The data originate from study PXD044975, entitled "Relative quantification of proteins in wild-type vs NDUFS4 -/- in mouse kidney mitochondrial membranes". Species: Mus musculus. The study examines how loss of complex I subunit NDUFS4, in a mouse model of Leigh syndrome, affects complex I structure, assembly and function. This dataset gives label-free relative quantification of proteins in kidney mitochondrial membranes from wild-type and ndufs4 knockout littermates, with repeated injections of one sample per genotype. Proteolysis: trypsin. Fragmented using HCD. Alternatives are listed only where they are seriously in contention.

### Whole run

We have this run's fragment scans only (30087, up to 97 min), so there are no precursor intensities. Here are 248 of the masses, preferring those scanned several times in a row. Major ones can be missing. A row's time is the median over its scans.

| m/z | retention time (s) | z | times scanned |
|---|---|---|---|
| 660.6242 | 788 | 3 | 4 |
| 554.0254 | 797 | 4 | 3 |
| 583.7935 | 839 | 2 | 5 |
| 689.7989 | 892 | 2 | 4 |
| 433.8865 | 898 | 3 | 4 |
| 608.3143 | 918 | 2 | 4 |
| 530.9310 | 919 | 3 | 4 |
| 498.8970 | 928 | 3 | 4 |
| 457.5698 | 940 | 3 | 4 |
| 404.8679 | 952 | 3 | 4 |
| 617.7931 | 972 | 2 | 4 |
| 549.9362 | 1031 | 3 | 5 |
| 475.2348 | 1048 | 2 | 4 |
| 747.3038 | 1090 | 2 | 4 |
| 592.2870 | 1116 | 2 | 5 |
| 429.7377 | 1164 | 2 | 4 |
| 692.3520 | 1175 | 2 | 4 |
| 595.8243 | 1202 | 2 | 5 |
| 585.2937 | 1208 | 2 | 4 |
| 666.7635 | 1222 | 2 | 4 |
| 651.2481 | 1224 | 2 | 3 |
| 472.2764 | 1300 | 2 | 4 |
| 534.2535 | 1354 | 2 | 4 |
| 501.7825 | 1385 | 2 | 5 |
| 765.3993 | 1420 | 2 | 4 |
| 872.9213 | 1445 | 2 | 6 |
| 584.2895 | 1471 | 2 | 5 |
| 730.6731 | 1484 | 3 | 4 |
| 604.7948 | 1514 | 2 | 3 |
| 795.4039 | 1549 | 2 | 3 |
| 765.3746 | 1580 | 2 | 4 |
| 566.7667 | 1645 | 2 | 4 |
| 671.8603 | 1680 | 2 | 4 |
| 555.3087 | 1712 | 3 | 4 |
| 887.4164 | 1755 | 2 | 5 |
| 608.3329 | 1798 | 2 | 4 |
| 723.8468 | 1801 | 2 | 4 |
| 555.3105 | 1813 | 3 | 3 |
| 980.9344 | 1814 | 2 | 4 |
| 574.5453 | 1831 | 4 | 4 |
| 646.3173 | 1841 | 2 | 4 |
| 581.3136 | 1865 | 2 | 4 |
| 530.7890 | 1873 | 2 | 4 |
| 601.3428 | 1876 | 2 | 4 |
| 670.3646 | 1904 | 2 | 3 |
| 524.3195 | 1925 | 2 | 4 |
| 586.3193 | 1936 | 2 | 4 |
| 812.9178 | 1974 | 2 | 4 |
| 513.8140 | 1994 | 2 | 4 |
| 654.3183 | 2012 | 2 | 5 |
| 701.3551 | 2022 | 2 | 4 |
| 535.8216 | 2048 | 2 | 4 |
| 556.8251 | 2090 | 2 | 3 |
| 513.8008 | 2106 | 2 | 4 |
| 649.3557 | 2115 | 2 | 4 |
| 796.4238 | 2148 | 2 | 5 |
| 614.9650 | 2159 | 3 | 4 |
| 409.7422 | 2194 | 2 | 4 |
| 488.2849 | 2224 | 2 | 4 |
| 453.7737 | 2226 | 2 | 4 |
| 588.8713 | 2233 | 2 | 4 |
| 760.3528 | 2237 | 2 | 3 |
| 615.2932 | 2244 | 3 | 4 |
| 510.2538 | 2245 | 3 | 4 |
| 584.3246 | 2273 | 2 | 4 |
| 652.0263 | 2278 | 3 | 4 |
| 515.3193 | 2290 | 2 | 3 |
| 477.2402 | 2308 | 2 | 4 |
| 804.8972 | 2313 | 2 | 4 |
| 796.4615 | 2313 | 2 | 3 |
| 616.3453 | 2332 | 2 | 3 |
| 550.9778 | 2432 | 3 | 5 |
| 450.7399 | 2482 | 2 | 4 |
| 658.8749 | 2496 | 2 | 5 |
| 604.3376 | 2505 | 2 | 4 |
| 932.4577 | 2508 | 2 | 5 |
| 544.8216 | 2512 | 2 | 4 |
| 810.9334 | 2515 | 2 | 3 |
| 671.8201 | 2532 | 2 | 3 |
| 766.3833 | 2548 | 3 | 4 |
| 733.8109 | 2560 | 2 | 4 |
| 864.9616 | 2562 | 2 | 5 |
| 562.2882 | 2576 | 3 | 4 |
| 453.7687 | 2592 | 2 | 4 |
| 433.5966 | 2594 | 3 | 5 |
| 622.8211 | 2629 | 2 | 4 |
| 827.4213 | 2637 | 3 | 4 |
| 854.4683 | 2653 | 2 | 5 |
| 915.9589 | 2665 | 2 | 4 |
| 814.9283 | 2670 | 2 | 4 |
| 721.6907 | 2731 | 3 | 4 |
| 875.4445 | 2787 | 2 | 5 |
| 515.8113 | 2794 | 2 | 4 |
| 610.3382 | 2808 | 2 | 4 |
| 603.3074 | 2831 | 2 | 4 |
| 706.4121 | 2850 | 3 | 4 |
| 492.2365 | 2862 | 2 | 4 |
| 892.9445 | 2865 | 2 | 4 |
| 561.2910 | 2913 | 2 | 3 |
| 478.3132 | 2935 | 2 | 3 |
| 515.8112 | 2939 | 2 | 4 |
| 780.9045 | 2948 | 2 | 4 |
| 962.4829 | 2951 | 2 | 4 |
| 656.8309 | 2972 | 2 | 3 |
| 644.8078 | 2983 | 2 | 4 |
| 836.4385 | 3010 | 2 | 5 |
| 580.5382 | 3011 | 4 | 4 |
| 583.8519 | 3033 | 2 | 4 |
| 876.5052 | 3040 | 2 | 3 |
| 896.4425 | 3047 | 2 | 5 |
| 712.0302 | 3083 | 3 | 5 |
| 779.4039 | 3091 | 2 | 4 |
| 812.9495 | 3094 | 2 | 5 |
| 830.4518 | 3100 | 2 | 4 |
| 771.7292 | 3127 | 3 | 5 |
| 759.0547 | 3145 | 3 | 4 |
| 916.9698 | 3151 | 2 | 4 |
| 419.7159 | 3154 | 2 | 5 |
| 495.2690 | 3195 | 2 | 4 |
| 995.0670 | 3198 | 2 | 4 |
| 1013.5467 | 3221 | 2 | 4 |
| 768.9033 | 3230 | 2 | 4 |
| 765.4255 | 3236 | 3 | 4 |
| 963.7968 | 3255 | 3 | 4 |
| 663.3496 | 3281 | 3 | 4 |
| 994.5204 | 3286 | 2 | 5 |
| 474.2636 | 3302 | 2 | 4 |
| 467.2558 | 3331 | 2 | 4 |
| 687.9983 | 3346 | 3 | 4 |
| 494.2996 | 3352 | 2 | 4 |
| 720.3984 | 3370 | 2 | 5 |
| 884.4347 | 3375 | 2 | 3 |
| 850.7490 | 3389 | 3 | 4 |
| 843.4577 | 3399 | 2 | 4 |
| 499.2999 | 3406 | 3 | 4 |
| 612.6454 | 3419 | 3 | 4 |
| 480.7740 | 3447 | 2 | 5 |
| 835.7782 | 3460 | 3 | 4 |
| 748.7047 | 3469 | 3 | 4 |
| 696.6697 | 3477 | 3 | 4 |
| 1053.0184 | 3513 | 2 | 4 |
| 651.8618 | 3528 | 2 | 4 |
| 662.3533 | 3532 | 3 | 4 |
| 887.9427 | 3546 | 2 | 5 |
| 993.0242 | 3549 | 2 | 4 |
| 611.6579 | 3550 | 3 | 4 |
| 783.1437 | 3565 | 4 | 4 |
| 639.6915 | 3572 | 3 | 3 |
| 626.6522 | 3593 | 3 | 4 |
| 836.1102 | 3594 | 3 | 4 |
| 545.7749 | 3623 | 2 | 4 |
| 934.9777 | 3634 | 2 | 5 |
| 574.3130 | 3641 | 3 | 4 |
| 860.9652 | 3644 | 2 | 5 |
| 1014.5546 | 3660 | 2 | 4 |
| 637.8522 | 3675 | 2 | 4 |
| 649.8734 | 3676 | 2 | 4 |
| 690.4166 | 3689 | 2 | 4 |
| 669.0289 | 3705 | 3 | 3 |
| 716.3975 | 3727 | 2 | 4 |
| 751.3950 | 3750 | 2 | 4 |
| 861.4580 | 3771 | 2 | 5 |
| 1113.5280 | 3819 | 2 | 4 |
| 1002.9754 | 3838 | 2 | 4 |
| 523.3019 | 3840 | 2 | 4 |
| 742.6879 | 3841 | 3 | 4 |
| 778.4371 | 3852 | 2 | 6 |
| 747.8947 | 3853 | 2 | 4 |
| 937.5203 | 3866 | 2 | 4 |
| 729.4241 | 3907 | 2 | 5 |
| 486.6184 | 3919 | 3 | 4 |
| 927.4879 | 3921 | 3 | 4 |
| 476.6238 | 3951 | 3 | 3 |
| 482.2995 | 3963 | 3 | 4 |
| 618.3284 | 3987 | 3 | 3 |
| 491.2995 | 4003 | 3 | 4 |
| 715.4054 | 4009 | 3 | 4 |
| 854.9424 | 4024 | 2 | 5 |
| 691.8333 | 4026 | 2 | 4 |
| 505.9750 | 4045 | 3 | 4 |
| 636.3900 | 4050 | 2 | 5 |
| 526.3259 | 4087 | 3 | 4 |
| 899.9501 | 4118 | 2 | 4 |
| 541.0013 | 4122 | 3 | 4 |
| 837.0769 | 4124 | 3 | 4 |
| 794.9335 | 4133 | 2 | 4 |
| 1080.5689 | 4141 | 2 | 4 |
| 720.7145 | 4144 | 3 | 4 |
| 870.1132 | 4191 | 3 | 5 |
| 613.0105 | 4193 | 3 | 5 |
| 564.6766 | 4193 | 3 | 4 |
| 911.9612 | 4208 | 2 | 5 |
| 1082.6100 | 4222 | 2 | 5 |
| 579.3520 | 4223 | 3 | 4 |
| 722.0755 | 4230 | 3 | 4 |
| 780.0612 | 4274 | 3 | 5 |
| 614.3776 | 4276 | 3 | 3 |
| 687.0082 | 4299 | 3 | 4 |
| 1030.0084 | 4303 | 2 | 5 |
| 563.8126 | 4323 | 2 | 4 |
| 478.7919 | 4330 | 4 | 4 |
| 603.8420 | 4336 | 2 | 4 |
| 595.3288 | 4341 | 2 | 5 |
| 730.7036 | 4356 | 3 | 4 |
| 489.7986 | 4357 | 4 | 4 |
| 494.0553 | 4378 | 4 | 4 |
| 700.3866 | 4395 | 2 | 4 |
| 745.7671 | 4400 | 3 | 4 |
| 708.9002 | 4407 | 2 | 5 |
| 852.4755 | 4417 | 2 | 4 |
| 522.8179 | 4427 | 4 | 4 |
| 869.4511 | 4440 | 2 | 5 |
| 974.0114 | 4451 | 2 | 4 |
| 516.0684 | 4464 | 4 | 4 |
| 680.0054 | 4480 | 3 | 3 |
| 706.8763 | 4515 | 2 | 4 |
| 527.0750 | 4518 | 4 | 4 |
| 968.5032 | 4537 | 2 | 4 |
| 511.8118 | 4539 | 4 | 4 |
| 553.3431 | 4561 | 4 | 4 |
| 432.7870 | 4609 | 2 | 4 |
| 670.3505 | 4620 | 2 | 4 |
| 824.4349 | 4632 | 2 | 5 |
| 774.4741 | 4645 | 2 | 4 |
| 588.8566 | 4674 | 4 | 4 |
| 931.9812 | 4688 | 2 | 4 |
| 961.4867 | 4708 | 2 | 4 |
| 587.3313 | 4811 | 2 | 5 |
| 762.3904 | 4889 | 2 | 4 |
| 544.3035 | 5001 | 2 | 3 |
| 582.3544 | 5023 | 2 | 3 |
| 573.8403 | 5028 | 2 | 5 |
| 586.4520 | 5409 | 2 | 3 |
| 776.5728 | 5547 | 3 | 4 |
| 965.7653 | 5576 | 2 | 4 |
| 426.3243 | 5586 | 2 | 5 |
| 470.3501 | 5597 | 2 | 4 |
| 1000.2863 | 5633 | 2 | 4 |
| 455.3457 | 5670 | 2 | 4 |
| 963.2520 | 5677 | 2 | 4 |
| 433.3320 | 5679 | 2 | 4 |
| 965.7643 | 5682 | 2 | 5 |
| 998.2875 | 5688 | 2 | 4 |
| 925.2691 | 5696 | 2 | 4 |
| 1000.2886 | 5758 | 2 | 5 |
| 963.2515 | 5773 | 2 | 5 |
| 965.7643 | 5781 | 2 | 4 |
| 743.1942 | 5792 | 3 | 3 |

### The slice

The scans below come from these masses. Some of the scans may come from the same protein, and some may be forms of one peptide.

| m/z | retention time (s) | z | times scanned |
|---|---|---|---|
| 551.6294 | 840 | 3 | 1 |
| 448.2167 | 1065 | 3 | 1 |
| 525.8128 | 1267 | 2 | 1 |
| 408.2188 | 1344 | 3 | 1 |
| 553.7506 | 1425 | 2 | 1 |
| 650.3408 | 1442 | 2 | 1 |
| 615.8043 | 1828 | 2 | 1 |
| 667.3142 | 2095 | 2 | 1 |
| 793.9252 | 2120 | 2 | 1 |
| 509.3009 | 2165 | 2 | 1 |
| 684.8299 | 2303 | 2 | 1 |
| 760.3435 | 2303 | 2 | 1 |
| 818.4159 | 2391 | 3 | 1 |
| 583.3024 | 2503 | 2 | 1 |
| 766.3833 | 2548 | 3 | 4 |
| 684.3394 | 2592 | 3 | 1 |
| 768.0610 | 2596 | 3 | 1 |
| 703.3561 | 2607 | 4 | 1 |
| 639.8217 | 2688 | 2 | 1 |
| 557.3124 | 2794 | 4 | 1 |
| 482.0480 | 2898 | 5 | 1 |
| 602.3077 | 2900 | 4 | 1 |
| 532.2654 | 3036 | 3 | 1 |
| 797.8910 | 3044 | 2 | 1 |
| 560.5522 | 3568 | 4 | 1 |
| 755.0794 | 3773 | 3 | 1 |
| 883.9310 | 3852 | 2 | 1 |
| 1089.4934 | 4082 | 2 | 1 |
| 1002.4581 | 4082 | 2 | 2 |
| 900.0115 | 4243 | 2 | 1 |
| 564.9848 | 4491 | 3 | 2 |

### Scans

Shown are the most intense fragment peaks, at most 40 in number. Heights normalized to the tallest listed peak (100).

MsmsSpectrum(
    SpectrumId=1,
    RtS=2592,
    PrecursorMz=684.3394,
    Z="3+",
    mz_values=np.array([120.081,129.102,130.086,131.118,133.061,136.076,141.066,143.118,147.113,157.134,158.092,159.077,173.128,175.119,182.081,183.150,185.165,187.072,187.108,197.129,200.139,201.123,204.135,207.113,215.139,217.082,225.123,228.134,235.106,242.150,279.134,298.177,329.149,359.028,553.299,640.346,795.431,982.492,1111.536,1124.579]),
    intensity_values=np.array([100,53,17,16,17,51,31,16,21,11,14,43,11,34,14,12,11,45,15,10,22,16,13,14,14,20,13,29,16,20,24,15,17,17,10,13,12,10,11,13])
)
Candidate: GEEGLNLNLEDVQAHDLGK [fairly confident]
Source protein: 60 kDa heat shock protein, mitochondrial (Hspd1, P63038)
Fragment annotation: {"y1": 147.11, "y2": 204.14, "y6": 640.35, "y9": 982.49, "y10": 1111.54, "b2": 187.07, "y1-18": 129.10, "y1-17": 130.09, "y2-17": 187.11, "a2": 159.08}

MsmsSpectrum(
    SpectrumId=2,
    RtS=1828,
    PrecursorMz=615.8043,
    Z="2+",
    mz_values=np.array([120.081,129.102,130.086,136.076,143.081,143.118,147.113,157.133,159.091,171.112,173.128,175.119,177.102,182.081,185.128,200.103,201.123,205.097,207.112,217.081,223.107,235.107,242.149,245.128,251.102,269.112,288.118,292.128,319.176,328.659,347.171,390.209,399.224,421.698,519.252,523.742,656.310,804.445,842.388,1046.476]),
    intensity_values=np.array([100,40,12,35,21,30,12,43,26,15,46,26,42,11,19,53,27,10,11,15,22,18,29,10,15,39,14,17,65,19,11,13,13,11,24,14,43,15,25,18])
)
Candidate: ALGFWHEQSR [confident]
Source protein: Meprin A subunit beta (Mep1b, Q61847)
Fragment annotation: {"y1": 175.12, "y3": 390.21, "y4": 519.25, "y5": 656.31, "y5(2+)": 328.66, "y6": 842.39, "y6(2+)": 421.70, "y8": 1046.48, "y8(2+)": 523.74, "b2": 185.13, "b3": 242.15, "a2": 157.13, "internal LG-28": 143.12, "internal LG": 171.11, "internal GF-28": 177.10, "internal GF": 205.10, "imm. F": 120.08, "imm. W": 159.09}

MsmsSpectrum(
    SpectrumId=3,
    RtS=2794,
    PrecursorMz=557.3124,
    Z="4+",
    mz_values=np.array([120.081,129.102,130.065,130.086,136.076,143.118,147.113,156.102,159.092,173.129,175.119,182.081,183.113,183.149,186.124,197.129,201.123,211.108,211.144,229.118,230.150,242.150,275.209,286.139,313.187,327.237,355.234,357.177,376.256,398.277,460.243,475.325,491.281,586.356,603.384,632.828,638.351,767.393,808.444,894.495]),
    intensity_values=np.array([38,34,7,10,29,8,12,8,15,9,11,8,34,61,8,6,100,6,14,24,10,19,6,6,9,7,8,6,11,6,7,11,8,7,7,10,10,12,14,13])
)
Candidate: EVPIGSWQLHYVTLQVTKK [fairly confident]
Source protein: Meprin A subunit beta (Mep1b, Q61847)
Fragment annotation: {"y1": 147.11, "y2": 275.21, "y3": 376.26, "y4": 475.33, "y5": 603.38, "y15(2+)": 894.50, "b2": 229.12, "y1-18": 129.10, "y1-17": 130.09, "y5-17": 586.36, "b2-18": 211.11, "a2": 201.12, "imm. Y": 136.08, "imm. W": 159.09}

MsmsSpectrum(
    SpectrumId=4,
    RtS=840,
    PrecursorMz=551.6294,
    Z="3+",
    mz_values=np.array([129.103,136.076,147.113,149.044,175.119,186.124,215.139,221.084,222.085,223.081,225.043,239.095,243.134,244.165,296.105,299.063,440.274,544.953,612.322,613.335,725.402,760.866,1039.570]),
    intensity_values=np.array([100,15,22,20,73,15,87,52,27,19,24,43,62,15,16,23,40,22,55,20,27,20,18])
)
Candidate: LEAN[+0.9840]GKNSIIGDHKR [leaning]
Source protein: Meprin A subunit beta (Mep1b, Q61847), if the peptide is right
Fragment annotation: {"y1": 175.12, "y3": 440.27, "y5": 612.32, "y6": 725.40, "y9": 1039.57, "b2": 243.13, "a2": 215.14, "internal GK": 186.12}

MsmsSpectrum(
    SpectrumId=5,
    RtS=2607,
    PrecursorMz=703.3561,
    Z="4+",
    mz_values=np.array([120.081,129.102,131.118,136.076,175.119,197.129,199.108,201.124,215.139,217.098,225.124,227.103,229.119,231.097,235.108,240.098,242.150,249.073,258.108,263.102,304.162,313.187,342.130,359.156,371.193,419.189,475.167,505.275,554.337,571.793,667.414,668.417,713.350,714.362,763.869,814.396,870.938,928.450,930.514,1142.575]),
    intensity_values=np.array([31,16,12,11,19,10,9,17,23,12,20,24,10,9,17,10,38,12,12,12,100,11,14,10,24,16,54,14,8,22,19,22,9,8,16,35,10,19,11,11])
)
Candidate: IQEITEQLDITTSEYEKEKLN[+0.9840]ER [confident]
Source protein: 60 kDa heat shock protein, mitochondrial (Hspd1, P63038)
Fragment annotation: {"y1": 175.12, "y2": 304.16, "y3": 419.19, "y11(2+)": 713.35, "y12(2+)": 763.87, "y13(2+)": 814.40, "y14(2+)": 870.94, "y15(2+)": 928.45, "b2": 242.15, "b3": 371.19, "b6": 714.36, "b2-17": 225.12, "internal IT-18": 197.13, "internal LD-28": 201.12, "internal IT": 215.14, "internal LD": 229.12, "internal TE": 231.10, "internal QE-18": 240.10, "internal QE": 258.11, "internal TEQ": 359.16, "imm. Y": 136.08}

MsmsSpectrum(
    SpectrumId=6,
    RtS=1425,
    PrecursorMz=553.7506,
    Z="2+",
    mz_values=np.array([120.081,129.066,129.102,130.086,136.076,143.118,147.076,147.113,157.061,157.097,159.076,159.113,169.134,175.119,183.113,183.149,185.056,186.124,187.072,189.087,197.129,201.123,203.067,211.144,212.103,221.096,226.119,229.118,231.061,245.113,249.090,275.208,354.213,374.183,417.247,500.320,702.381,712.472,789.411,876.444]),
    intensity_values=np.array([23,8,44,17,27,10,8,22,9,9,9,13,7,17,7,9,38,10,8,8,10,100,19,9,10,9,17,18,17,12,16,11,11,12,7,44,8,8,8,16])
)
Candidate: unknown

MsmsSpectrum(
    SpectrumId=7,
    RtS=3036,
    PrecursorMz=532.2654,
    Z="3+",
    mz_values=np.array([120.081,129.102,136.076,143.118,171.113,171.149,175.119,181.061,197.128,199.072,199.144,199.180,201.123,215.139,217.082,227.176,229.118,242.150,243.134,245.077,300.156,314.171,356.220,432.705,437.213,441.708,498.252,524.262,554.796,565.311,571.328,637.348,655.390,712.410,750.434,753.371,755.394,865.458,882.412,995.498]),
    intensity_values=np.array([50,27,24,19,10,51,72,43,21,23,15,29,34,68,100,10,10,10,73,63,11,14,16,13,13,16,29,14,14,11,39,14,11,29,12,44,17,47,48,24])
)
Candidate: DELEIIEGMKFDR [confident]
Source protein: 60 kDa heat shock protein, mitochondrial (Hspd1, P63038)
Fragment annotation: {"y1": 175.12, "y3": 437.21, "y4": 565.31, "y6": 753.37, "y7": 882.41, "y7(2+)": 441.71, "y8": 995.50, "y8(2+)": 498.25, "y9(2+)": 554.80, "b2": 245.08, "y7-18(2+)": 432.71, "a2": 217.08, "internal II-28": 199.18, "internal EL-28": 215.14, "internal II": 227.18, "internal EL": 243.13, "internal IEG": 300.16, "internal LEI": 356.22, "imm. F": 120.08}

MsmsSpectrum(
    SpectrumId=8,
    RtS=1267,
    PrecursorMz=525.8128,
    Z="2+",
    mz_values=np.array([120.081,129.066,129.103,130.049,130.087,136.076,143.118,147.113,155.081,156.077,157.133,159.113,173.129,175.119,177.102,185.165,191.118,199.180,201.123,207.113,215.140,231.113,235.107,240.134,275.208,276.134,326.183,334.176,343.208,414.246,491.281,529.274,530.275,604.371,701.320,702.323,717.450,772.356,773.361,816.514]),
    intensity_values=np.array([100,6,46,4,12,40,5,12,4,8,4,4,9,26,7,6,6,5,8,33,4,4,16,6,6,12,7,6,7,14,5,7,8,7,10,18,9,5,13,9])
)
Candidate: AYVLLSEKK [confident]
Source protein: 60 kDa heat shock protein, mitochondrial (Hspd1, P63038)
Fragment annotation: {"y1": 147.11, "y2": 275.21, "y4": 491.28, "y5": 604.37, "y6": 717.45, "y7": 816.51, "b2": 235.11, "b3": 334.18, "y1-18": 129.10, "y1-17": 130.09, "a2": 207.11, "imm. Y": 136.08}

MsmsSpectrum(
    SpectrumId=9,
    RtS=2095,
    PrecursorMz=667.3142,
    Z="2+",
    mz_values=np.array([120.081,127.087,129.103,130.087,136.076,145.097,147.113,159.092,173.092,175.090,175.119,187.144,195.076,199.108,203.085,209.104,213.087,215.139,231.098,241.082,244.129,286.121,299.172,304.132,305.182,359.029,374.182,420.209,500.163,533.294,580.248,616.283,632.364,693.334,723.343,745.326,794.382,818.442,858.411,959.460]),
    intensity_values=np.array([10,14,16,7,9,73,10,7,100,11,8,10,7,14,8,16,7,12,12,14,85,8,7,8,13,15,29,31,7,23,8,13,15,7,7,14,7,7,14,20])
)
Candidate: TAAMTLENQHAF [confident]
Source protein: Meprin A subunit beta (Mep1b, Q61847)
Fragment annotation: {"y3": 374.18, "y5": 616.28, "y6": 745.33, "y7": 858.41, "y8": 959.46, "b2": 173.09, "b3": 244.13, "a2": 145.10, "internal AM-28": 175.09, "internal TL-28": 187.14, "internal AM": 203.09, "internal HA": 209.10, "internal TL": 215.14, "internal AMT-18": 286.12, "internal AMT": 304.13, "imm. F": 120.08}

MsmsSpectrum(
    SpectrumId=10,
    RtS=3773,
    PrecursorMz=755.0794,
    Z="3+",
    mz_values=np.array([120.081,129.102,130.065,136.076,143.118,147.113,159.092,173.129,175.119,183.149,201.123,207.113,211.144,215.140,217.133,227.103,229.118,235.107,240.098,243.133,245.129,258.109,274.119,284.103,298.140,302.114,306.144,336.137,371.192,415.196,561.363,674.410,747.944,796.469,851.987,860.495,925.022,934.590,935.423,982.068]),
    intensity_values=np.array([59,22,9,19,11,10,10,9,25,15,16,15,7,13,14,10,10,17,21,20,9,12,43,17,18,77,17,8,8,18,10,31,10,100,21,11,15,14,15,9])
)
Candidate: DWLEQPFPEAVPSLRPLLR [fairly confident]
Source protein: Membrane-bound acylglycerophosphatidylinositol O-acyltransferase MBOAT7 (Mboat7, Q8CHK3)
Fragment annotation: {"y1": 175.12, "y10(2+)": 561.36, "y12(2+)": 674.41, "y13(2+)": 747.94, "y14(2+)": 796.47, "y15(2+)": 860.50, "y16(2+)": 925.02, "b2": 302.11, "b3": 415.20, "y8-17": 934.59, "y15-17(2+)": 851.99, "b2-18": 284.10, "a2": 274.12, "internal SL-28": 173.13, "internal PL-28": 183.15, "internal SL": 201.12, "internal PL": 211.14, "internal LE-28": 215.14, "internal PF-28": 217.13, "internal PE": 227.10, "internal EQ-18": 240.10, "internal LE": 243.13, "internal PF": 245.13, "internal EQ": 258.11, "internal PEA": 298.14, "internal LEQ": 371.19, "imm. F": 120.08, "imm. W": 159.09}

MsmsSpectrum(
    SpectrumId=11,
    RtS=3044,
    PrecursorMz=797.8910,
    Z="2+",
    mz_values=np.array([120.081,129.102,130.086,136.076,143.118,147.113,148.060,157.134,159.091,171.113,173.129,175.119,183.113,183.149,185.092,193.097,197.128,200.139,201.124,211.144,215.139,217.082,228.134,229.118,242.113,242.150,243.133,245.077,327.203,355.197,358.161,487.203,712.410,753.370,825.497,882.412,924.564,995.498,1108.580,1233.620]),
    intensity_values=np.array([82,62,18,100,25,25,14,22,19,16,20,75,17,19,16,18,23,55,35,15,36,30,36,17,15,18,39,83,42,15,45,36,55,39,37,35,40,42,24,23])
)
The same neutral mass as scan 7, in a different charge state and at about the same time. Shared peaks include that scan's b2, y1, y6, y7 and y8.
Candidate: DELEIIEGMKFDR [confident]
Source protein: 60 kDa heat shock protein, mitochondrial (Hspd1, P63038)
Fragment annotation: {"y1": 175.12, "y6": 753.37, "y7": 882.41, "y8": 995.50, "y9": 1108.58, "b2": 245.08, "b3": 358.16, "b4": 487.20, "a2": 217.08, "imm. F": 120.08}

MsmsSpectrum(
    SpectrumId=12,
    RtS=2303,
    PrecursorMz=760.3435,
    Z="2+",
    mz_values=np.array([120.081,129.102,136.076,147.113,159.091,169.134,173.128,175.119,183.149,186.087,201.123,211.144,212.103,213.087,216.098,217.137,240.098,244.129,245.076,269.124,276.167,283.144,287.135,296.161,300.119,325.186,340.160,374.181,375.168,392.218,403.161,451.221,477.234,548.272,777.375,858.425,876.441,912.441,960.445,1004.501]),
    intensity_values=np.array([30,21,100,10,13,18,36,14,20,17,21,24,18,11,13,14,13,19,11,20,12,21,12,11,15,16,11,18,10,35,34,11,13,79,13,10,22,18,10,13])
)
Candidate: ANTAAMTLEN[+0.9840]QHAF [tentative]
Source protein: Meprin A subunit beta (Mep1b, Q61847), if the peptide is right
Fragment annotation: {"y3": 374.18, "y8": 960.45, "b2": 186.09, "b3": 287.14, "b3-18": 269.12, "b4-18": 340.16, "imm. F": 120.08}

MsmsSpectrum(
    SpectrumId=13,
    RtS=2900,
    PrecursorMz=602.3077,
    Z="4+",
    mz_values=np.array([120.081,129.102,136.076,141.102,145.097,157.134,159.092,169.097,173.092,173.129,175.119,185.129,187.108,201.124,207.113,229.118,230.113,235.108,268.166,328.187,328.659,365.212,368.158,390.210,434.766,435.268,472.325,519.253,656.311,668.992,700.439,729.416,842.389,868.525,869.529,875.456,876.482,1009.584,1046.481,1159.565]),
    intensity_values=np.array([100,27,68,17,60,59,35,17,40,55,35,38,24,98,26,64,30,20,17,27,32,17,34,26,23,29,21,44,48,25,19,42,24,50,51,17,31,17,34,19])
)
Compared with scan 2, the neutral mass is about 1175.61 Da heavier. Recurring here: that scan's y1, y3, y4, y5, y5(2+), y6 and y8.
Candidate: IATVQHEFLHALGFWHEQSR [fairly confident]
Source protein: Meprin A subunit beta (Mep1b, Q61847)
Fragment annotation: {"y1": 175.12, "y3": 390.21, "y4": 519.25, "y5": 656.31, "y5(2+)": 328.66, "y6": 842.39, "y8": 1046.48, "y9": 1159.57, "b2": 185.13, "b3-18": 268.17, "a2": 157.13, "internal LHAL": 435.27, "imm. F": 120.08, "imm. W": 159.09}

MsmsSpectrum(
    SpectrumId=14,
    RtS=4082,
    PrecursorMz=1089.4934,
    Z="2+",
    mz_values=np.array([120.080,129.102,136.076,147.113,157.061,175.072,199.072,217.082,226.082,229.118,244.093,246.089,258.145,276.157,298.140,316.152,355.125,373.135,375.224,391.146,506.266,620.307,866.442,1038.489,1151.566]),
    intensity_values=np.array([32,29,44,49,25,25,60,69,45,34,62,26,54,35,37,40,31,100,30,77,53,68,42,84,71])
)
Candidate: SSSEVGYDAMLGDFVNMVEK [confident]
Source protein: 60 kDa heat shock protein, mitochondrial (Hspd1, P63038)
Fragment annotation: {"y1": 147.11, "y2": 276.16, "y3": 375.22, "y4": 506.27, "y5": 620.31, "y7": 866.44, "y9": 1038.49, "y10": 1151.57, "b2": 175.07, "b4": 391.15, "y1-18": 129.10, "y2-18": 258.15, "b2-18": 157.06, "b3-18": 244.09, "b4-18": 373.14, "internal SE-18": 199.07, "internal SE": 217.08, "internal EV": 229.12, "internal NM": 246.09, "internal SEV-18": 298.14, "internal SEV": 316.15, "imm. F": 120.08, "imm. Y": 136.08}

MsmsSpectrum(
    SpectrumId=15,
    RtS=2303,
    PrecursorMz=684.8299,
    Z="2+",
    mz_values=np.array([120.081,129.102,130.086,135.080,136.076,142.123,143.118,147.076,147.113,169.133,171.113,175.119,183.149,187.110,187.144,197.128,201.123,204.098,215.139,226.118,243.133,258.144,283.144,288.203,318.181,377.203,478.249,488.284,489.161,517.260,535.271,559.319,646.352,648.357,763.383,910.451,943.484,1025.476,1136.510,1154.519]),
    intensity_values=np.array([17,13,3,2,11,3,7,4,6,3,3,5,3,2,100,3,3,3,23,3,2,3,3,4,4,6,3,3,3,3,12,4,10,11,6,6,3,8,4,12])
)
Candidate: TLEDFDLGTTEK [confident]
Source protein: Citramalyl-CoA lyase, mitochondrial (Clybl, Q8R4N0)
Fragment annotation: {"y1": 147.11, "y3": 377.20, "y4": 478.25, "y5": 535.27, "y6": 648.36, "y7": 763.38, "y8": 910.45, "y9": 1025.48, "y10": 1154.52, "b2": 215.14, "y1-18": 129.10, "y1-17": 130.09, "y2-18": 258.14, "y5-18": 517.26, "y10-18": 1136.51, "b2-18": 197.13, "a2": 187.14, "internal LG-28": 143.12, "internal LG": 171.11, "internal LE": 243.13, "imm. F": 120.08}

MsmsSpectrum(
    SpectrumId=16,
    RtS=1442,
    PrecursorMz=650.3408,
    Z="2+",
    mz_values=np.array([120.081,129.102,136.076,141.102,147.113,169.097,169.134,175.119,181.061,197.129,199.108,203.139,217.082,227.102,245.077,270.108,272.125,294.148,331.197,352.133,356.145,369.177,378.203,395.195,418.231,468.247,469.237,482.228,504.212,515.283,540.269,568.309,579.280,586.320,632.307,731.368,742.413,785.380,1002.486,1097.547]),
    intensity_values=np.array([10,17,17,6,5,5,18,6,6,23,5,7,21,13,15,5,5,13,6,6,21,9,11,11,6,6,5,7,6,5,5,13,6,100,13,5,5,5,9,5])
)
Candidate: unidentified

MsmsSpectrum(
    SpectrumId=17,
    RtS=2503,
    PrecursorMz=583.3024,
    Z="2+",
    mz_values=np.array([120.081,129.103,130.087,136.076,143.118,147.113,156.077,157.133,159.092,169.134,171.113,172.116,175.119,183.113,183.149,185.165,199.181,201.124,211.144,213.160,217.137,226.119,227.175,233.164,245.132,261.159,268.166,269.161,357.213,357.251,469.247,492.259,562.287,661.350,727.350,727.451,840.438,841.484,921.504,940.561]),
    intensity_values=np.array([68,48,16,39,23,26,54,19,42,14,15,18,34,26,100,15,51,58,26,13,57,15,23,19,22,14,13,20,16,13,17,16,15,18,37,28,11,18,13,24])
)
Candidate: EVPIGSWQLH [confident]
Source protein: Meprin A subunit beta (Mep1b, Q61847)
Fragment annotation: {"y1": 156.08, "y2": 269.16, "y6": 727.35, "y7": 840.44, "y8(2+)": 469.25, "a2": 201.12, "internal PIG": 268.17, "imm. W": 159.09}

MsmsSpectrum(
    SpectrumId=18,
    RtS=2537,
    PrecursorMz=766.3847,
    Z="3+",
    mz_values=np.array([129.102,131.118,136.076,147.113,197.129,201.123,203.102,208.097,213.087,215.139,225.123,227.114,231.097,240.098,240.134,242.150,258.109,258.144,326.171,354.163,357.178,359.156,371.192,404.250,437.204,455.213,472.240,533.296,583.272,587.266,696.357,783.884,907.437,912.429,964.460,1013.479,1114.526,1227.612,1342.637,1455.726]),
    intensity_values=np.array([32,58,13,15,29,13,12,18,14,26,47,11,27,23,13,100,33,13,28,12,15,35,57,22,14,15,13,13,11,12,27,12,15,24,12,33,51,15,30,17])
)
Candidate: IQEITEQLDITTSEYEKEK [confident]
Source protein: 60 kDa heat shock protein, mitochondrial (Hspd1, P63038)
Fragment annotation: {"y1": 147.11, "y3": 404.25, "y4": 533.30, "y5": 696.36, "y7": 912.43, "y8": 1013.48, "y9": 1114.53, "y10": 1227.61, "y11": 1342.64, "y12": 1455.73, "y15(2+)": 907.44, "b2": 242.15, "b3": 371.19, "y1-18": 129.10, "y2-18": 258.14, "y13-17(2+)": 783.88, "b2-17": 225.12, "b3-17": 354.16, "internal IT-18": 197.13, "internal TT": 203.10, "internal TE-18": 213.09, "internal IT": 215.14, "internal TE": 231.10, "internal QE-18": 240.10, "internal QE": 258.11, "internal QLD": 357.18, "internal TEQ": 359.16, "internal QEIT": 472.24, "imm. Y": 136.08}

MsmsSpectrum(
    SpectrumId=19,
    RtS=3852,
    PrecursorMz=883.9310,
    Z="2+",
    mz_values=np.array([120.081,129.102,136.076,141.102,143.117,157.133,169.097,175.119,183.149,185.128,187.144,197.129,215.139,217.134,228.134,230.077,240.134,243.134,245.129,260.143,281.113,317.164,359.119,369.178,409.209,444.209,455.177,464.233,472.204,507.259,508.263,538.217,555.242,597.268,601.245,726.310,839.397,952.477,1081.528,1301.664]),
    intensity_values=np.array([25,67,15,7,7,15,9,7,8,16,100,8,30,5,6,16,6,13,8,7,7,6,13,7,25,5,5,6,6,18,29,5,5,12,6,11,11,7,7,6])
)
Candidate: TLNDELEIIEGMKFD [confident]
Source protein: 60 kDa heat shock protein, mitochondrial (Hspd1, P63038)
Fragment annotation: {"y2": 281.11, "y3": 409.21, "y5": 597.27, "y6": 726.31, "y7": 839.40, "y8": 952.48, "y9": 1081.53, "b2": 215.14, "b4": 444.21, "b2-18": 197.13, "b5-18": 555.24, "a2": 187.14, "internal LN": 228.13, "internal ND": 230.08, "internal EL": 243.13, "internal MK": 260.14, "internal GMK": 317.16, "internal NDE": 359.12, "internal GMKF": 464.23, "internal LNDE": 472.20, "imm. F": 120.08}

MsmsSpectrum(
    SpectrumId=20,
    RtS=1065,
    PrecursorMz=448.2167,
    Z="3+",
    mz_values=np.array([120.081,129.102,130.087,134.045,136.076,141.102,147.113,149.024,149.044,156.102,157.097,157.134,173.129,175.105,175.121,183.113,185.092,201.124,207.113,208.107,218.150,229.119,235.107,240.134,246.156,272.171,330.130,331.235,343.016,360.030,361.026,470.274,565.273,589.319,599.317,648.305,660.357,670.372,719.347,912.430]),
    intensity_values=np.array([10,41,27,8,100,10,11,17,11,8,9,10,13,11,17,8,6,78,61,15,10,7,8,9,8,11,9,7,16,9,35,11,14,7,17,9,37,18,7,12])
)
Candidate: DITTSEYEKEK [tentative]
Source protein: 60 kDa heat shock protein, mitochondrial (Hspd1, P63038), if the peptide is right
Fragment annotation: {"y1": 147.11, "y7": 912.43, "b2": 229.12, "y1-18": 129.10, "y1-17": 130.09, "a2": 201.12, "imm. Y": 136.08}

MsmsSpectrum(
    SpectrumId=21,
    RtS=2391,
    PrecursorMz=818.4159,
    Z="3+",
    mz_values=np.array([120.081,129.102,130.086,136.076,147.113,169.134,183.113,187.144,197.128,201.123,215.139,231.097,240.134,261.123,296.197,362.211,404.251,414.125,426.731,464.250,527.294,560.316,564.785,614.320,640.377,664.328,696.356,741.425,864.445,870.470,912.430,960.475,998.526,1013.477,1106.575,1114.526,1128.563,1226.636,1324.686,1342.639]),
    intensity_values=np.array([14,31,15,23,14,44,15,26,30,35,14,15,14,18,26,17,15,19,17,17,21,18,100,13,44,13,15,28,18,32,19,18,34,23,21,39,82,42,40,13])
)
Against scan 18, this peptide measures about 156.09 Da heavier. Recurring here: scan 18's y1, y3, y5, y7, y8, y9 and y11. Shifted by that mass: that scan's b3 to 527.29 (b4 here).
Candidate: RIQEITEQLDITTSEYEKEK [confident]
Source protein: 60 kDa heat shock protein, mitochondrial (Hspd1, P63038)
Fragment annotation: {"y1": 147.11, "y3": 404.25, "y5": 696.36, "y7": 912.43, "y8": 1013.48, "y9": 1114.53, "y11": 1342.64, "b4": 527.29, "b5": 640.38, "b6": 741.43, "b7": 870.47, "b8": 998.53, "b10": 1226.64, "y1-18": 129.10, "y1-17": 130.09, "b6-18(2+)": 362.21, "b7-18(2+)": 426.73, "internal IT-28": 187.14, "internal IT-18": 197.13, "internal IT": 215.14, "internal TE": 231.10, "imm. Y": 136.08}

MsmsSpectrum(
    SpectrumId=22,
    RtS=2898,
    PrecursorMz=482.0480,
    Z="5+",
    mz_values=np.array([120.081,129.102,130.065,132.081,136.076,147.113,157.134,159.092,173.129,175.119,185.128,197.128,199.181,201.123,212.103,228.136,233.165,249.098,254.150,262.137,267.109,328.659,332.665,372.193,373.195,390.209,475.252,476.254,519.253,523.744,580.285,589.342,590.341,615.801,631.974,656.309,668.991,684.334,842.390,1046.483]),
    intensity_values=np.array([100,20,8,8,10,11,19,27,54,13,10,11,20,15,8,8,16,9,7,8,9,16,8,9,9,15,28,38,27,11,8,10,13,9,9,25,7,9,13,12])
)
The same neutral mass as scan 13, at another charge and at about the same time. Recurring here: that scan's b2, y1, y3, y4, y5, y5(2+), y6 and y8.
Candidate: IATVQHEFLHALGFWHEQSR [confident]
Source protein: Meprin A subunit beta (Mep1b, Q61847)
Fragment annotation: {"y1": 175.12, "y3": 390.21, "y4": 519.25, "y5": 656.31, "y5(2+)": 328.66, "y6": 842.39, "y8": 1046.48, "y8(2+)": 523.74, "y9(2+)": 580.29, "y10(2+)": 615.80, "y11(2+)": 684.33, "y15(3+)": 631.97, "b2": 185.13, "a2": 157.13, "internal TV-28": 173.13, "internal TV": 201.12, "internal VQ": 228.14, "internal HE-18": 249.10, "internal HE": 267.11, "imm. F": 120.08, "imm. W": 159.09}

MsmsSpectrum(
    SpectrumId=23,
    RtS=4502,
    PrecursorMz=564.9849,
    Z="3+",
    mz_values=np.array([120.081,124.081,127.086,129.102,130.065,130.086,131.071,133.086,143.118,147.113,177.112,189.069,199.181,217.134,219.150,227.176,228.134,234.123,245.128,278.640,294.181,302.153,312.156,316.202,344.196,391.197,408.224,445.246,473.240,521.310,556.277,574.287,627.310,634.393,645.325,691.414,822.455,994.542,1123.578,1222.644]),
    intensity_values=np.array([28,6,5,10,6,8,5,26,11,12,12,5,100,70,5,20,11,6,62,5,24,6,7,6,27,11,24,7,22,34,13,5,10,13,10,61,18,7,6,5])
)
Candidate: LIPFVETAMGLLNFK [confident]
Source protein: Citramalyl-CoA lyase, mitochondrial (Clybl, Q8R4N0)
Fragment annotation: {"y1": 147.11, "y2": 294.18, "y3": 408.22, "y4": 521.31, "y5": 634.39, "y6": 691.41, "y7": 822.46, "y9": 994.54, "y10": 1123.58, "y11": 1222.64, "b2": 227.18, "y1-18": 129.10, "y1-17": 130.09, "y3-17": 391.20, "a2": 199.18, "internal MG": 189.07, "internal PF-28": 217.13, "internal LN": 228.13, "internal PF": 245.13, "internal MGL": 302.15, "internal PFV": 344.20, "internal PFVE": 473.24, "internal PFVET": 574.29, "internal PFVETA": 645.33, "imm. F": 120.08}

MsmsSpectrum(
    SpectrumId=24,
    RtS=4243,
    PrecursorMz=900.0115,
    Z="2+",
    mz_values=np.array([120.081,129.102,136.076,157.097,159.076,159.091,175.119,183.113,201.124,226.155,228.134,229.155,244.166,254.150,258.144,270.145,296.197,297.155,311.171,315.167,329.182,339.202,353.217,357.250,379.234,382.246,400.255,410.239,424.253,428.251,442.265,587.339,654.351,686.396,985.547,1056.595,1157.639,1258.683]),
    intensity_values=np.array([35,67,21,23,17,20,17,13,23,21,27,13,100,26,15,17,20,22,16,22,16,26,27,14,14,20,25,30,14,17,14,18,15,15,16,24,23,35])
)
Candidate: GVASLLTTAEAVVTEIPK [confident]
Source protein: 60 kDa heat shock protein, mitochondrial (Hspd1, P63038)
Fragment annotation: {"y2": 244.17, "y3": 357.25, "y5": 587.34, "y6": 686.40, "y9": 985.55, "y10": 1056.60, "y11": 1157.64, "y12": 1258.68, "b2": 157.10, "b3": 228.13, "b4": 315.17, "b5": 428.25, "y2-18": 226.16, "b4-18": 297.16, "b5-18": 410.24, "a2": 129.10, "a5": 400.26, "internal AS": 159.08, "internal SL-18": 183.11, "internal SL": 201.12, "internal VAS": 258.14}

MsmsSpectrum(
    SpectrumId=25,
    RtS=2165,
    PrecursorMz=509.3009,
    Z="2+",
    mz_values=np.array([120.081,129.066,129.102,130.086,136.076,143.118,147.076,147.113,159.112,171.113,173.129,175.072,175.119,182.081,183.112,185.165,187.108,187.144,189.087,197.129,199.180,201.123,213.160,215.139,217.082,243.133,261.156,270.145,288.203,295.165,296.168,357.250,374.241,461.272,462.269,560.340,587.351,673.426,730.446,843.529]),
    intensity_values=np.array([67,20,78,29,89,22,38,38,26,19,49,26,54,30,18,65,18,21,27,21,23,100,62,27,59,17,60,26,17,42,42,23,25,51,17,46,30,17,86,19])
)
Candidate: SSLGLVSLGGK [confident]
Source protein: Serpin H1 (Serpinh1, P19324)
Fragment annotation: {"y1": 147.11, "y3": 261.16, "y4": 374.24, "y5": 461.27, "y6": 560.34, "y7": 673.43, "y8": 730.45, "y9": 843.53, "b2": 175.07, "y1-18": 129.10, "y1-17": 130.09, "y2-17": 187.11, "b3-18": 270.15, "a2": 147.08}

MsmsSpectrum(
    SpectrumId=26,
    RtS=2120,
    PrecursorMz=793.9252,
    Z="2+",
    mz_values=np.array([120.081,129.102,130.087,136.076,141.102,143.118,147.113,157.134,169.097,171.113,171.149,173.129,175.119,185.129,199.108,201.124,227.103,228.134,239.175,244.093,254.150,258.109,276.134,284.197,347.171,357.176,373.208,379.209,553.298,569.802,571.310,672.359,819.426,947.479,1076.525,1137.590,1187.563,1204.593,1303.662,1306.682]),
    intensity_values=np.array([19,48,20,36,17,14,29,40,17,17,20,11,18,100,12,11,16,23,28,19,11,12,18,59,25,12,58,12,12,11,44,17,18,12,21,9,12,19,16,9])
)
Candidate: IAVVQEQFTPTPEK [confident]
Source protein: Citramalyl-CoA lyase, mitochondrial (Clybl, Q8R4N0)
Fragment annotation: {"y1": 147.11, "y3": 373.21, "y5": 571.31, "y6": 672.36, "y7": 819.43, "y8": 947.48, "y9": 1076.53, "y10": 1204.59, "y11": 1303.66, "b2": 185.13, "b3": 284.20, "y1-18": 129.10, "y1-17": 130.09, "y5-18": 553.30, "y10-17": 1187.56, "a2": 157.13, "internal AV-28": 143.12, "internal AV": 171.11, "internal TP": 199.11, "internal PE": 227.10, "internal VQ": 228.13, "internal QE": 258.11, "internal QF": 276.13, "internal VQE": 357.18, "imm. F": 120.08}

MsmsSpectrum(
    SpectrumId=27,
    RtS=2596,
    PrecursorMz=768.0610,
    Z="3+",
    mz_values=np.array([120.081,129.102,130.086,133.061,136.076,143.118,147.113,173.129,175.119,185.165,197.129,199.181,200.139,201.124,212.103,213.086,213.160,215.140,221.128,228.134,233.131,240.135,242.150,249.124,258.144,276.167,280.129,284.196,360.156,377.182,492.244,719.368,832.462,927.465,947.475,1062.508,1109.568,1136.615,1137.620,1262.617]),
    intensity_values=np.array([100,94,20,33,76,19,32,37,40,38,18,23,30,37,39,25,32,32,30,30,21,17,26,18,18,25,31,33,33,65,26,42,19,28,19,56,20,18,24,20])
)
Candidate: GLRGPGTSSGGLSIDDINLSETR [fairly confident]
Source protein: Meprin A subunit beta (Mep1b, Q61847)
Fragment annotation: {"y1": 175.12, "y2": 276.17, "y4": 492.24, "y6": 719.37, "y7": 832.46, "y8": 947.48, "y9": 1062.51, "y11": 1262.62, "b11": 927.47, "b13-18": 1109.57, "a2": 143.12, "internal GPG": 212.10, "internal GGL": 228.13, "internal GLS-18": 240.14, "internal GLS": 258.14}

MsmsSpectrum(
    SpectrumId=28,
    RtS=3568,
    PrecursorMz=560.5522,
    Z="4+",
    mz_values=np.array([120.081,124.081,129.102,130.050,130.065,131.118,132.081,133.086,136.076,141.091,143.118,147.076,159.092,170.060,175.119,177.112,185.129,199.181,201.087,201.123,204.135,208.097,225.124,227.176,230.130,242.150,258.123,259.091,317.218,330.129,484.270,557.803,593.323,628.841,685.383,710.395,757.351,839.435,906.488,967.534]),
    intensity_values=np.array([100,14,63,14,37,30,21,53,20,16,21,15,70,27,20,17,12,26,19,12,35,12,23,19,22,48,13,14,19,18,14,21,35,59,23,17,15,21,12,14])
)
Candidate: IQWAEELIAAFKEHQQLGK [confident]
Source protein: Citramalyl-CoA lyase, mitochondrial (Clybl, Q8R4N0)
Fragment annotation: {"y2": 204.14, "y3": 317.22, "y6": 710.40, "y7": 839.44, "y8": 967.53, "y8(2+)": 484.27, "y9(2+)": 557.80, "y10(2+)": 593.32, "y11(2+)": 628.84, "y12(2+)": 685.38, "y16(2+)": 906.49, "b2": 242.15, "b6": 757.35, "y1-18": 129.10, "b2-17": 225.12, "internal IA": 185.13, "internal LI-28": 199.18, "internal AE": 201.09, "internal LI": 227.18, "internal WA-28": 230.13, "internal WA": 258.12, "internal EE": 259.09, "internal AEE": 330.13, "imm. F": 120.08, "imm. W": 159.09}

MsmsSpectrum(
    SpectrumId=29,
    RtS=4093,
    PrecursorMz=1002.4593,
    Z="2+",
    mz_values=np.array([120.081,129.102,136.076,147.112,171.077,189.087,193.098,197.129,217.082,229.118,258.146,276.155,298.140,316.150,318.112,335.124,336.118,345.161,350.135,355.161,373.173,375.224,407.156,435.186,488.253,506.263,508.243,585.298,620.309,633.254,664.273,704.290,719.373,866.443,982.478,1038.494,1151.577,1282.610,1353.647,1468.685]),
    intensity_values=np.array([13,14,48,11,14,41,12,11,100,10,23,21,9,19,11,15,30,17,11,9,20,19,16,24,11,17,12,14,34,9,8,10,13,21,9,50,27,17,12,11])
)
Relative to scan 14, the neutral mass is about 174.07 Da lighter. Recurring here: scan 14's y1, y2, y3, y4, y5, y7, y9 and y10. Shifted by that mass: that scan's b4 to 217.08 (b2 here).
Candidate: SEVGYDAMLGDFVNMVEK [confident]
Source protein: 60 kDa heat shock protein, mitochondrial (Hspd1, P63038)
Fragment annotation: {"y1": 147.11, "y2": 276.16, "y3": 375.22, "y4": 506.26, "y5": 620.31, "y6": 719.37, "y7": 866.44, "y9": 1038.49, "y10": 1151.58, "y11": 1282.61, "y12": 1353.65, "y13": 1468.69, "b2": 217.08, "b3": 316.15, "b4": 373.17, "y1-18": 129.10, "y2-18": 258.15, "y4-18": 488.25, "b3-18": 298.14, "b4-18": 355.16, "b6-18": 633.25, "b7-18": 704.29, "a2": 189.09, "internal EV": 229.12, "internal DAM": 318.11, "internal GYD": 336.12, "internal VNM": 345.16, "internal YDA": 350.14, "internal GYDA": 407.16, "internal VGYD": 435.19, "imm. F": 120.08, "imm. Y": 136.08}

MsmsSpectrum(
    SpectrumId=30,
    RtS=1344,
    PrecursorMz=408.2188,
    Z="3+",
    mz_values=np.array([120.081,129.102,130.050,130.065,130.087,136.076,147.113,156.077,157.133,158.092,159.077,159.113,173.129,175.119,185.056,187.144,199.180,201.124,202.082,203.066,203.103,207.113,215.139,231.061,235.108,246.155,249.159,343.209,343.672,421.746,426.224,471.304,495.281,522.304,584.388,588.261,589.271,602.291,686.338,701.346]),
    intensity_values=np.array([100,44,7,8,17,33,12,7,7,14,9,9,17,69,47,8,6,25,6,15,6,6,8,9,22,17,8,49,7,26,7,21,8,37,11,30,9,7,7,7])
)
Candidate: KDTQDILYAR [leaning]
Source protein: Citramalyl-CoA lyase, mitochondrial (Clybl, Q8R4N0), if the peptide is right
Fragment annotation: {"y1": 175.12, "y2": 246.16, "y4": 522.30, "b5": 588.26, "b6": 701.35, "y1-17": 158.09, "imm. Y": 136.08}

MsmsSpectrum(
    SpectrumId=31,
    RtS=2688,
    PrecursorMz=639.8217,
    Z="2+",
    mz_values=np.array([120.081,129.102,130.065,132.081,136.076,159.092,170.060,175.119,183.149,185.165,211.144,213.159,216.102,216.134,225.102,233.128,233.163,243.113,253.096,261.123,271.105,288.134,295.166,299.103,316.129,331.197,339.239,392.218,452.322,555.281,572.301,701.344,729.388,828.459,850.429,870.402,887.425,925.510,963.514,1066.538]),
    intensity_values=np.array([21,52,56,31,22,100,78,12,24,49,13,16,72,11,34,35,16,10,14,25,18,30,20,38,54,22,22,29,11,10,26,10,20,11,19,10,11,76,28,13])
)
Candidate: WELSKDQPYL [fairly confident]
Source protein: NADH dehydrogenase [ubiquinone] 1 alpha subcomplex subunit 7 (Ndufa7, Q9Z1P6)
Fragment annotation: {"y2": 295.17, "y3": 392.22, "y7": 850.43, "y8": 963.51, "b2": 316.13, "b7": 887.43, "b7-17": 870.40, "a2": 288.13, "imm. Y": 136.08, "imm. W": 159.09}

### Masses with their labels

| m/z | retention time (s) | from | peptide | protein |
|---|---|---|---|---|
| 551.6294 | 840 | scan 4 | LEAN[+0.9840]GKNSIIGDHKR (uncertain) | Mep1b, if the peptide is right |
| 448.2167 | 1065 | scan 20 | DITTSEYEKEK (only a guess) | Hspd1, if the peptide is right |
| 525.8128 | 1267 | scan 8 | AYVLLSEKK | Hspd1 |
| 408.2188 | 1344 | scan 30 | KDTQDILYAR (uncertain) | Clybl, if the peptide is right |
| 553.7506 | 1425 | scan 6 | unknown | - |
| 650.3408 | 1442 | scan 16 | unknown | - |
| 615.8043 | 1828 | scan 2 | ALGFWHEQSR | Mep1b |
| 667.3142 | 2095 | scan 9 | TAAMTLENQHAF | Mep1b |
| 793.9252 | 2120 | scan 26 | IAVVQEQFTPTPEK | Clybl |
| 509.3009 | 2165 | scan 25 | SSLGLVSLGGK | Serpinh1 |
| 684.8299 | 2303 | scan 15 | TLEDFDLGTTEK | Clybl |
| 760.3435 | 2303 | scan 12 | ANTAAMTLEN[+0.9840]QHAF (only a guess) | Mep1b, if the peptide is right |
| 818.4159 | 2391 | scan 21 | RIQEITEQLDITTSEYEKEK | Hspd1 |
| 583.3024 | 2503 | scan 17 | EVPIGSWQLH | Mep1b |
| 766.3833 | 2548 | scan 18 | IQEITEQLDITTSEYEKEK | Hspd1 |
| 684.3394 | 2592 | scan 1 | GEEGLNLNLEDVQAHDLGK | Hspd1 |
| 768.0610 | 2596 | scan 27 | GLRGPGTSSGGLSIDDINLSETR | Mep1b |
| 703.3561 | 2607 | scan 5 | IQEITEQLDITTSEYEKEKLN[+0.9840]ER | Hspd1 |
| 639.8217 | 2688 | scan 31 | WELSKDQPYL | Ndufa7 |
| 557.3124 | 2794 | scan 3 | EVPIGSWQLHYVTLQVTKK | Mep1b |
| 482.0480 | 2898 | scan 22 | IATVQHEFLHALGFWHEQSR | Mep1b |
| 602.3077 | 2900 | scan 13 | IATVQHEFLHALGFWHEQSR | Mep1b |
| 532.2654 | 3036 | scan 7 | DELEIIEGMKFDR | Hspd1 |
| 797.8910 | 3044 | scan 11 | DELEIIEGMKFDR | Hspd1 |
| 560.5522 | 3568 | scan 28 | IQWAEELIAAFKEHQQLGK | Clybl |
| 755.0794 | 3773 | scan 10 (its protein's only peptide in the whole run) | DWLEQPFPEAVPSLRPLLR | Mboat7 (rests on one peptide) |
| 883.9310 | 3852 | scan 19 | TLNDELEIIEGMKFD | Hspd1 |
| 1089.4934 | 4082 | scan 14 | SSSEVGYDAMLGDFVNMVEK | Hspd1 |
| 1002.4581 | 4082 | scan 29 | SEVGYDAMLGDFVNMVEK | Hspd1 |
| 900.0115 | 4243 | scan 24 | GVASLLTTAEAVVTEIPK | Hspd1 |
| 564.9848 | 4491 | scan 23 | LIPFVETAMGLLNFK | Clybl |

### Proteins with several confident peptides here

- Scans 1, 5, 7, 8, 11, 14, 18, 19, 21, 24 and 29: 10 peptides of 60 kDa heat shock protein, mitochondrial (Hspd1, P63038). These scans cover residues 206-221, 242-250, 326-344, 370-393, 497-516 and 534-551 of its 573 residues. Scan 20 may belong here too.
- Scans 2, 3, 9, 13, 17, 22 and 27: 6 peptides of Meprin A subunit beta (Mep1b, Q61847). These scans cover residues 148-167, 380-398, 405-427 and 693-704 of its 704 residues. Scans 4 and 12 may belong here too.
- Scans 15, 23, 26 and 28: 4 peptides of Citramalyl-CoA lyase, mitochondrial (Clybl, Q8R4N0). These scans cover residues 91-102, 164-178 and 275-307 of its 338 residues. Scan 30 may belong here too.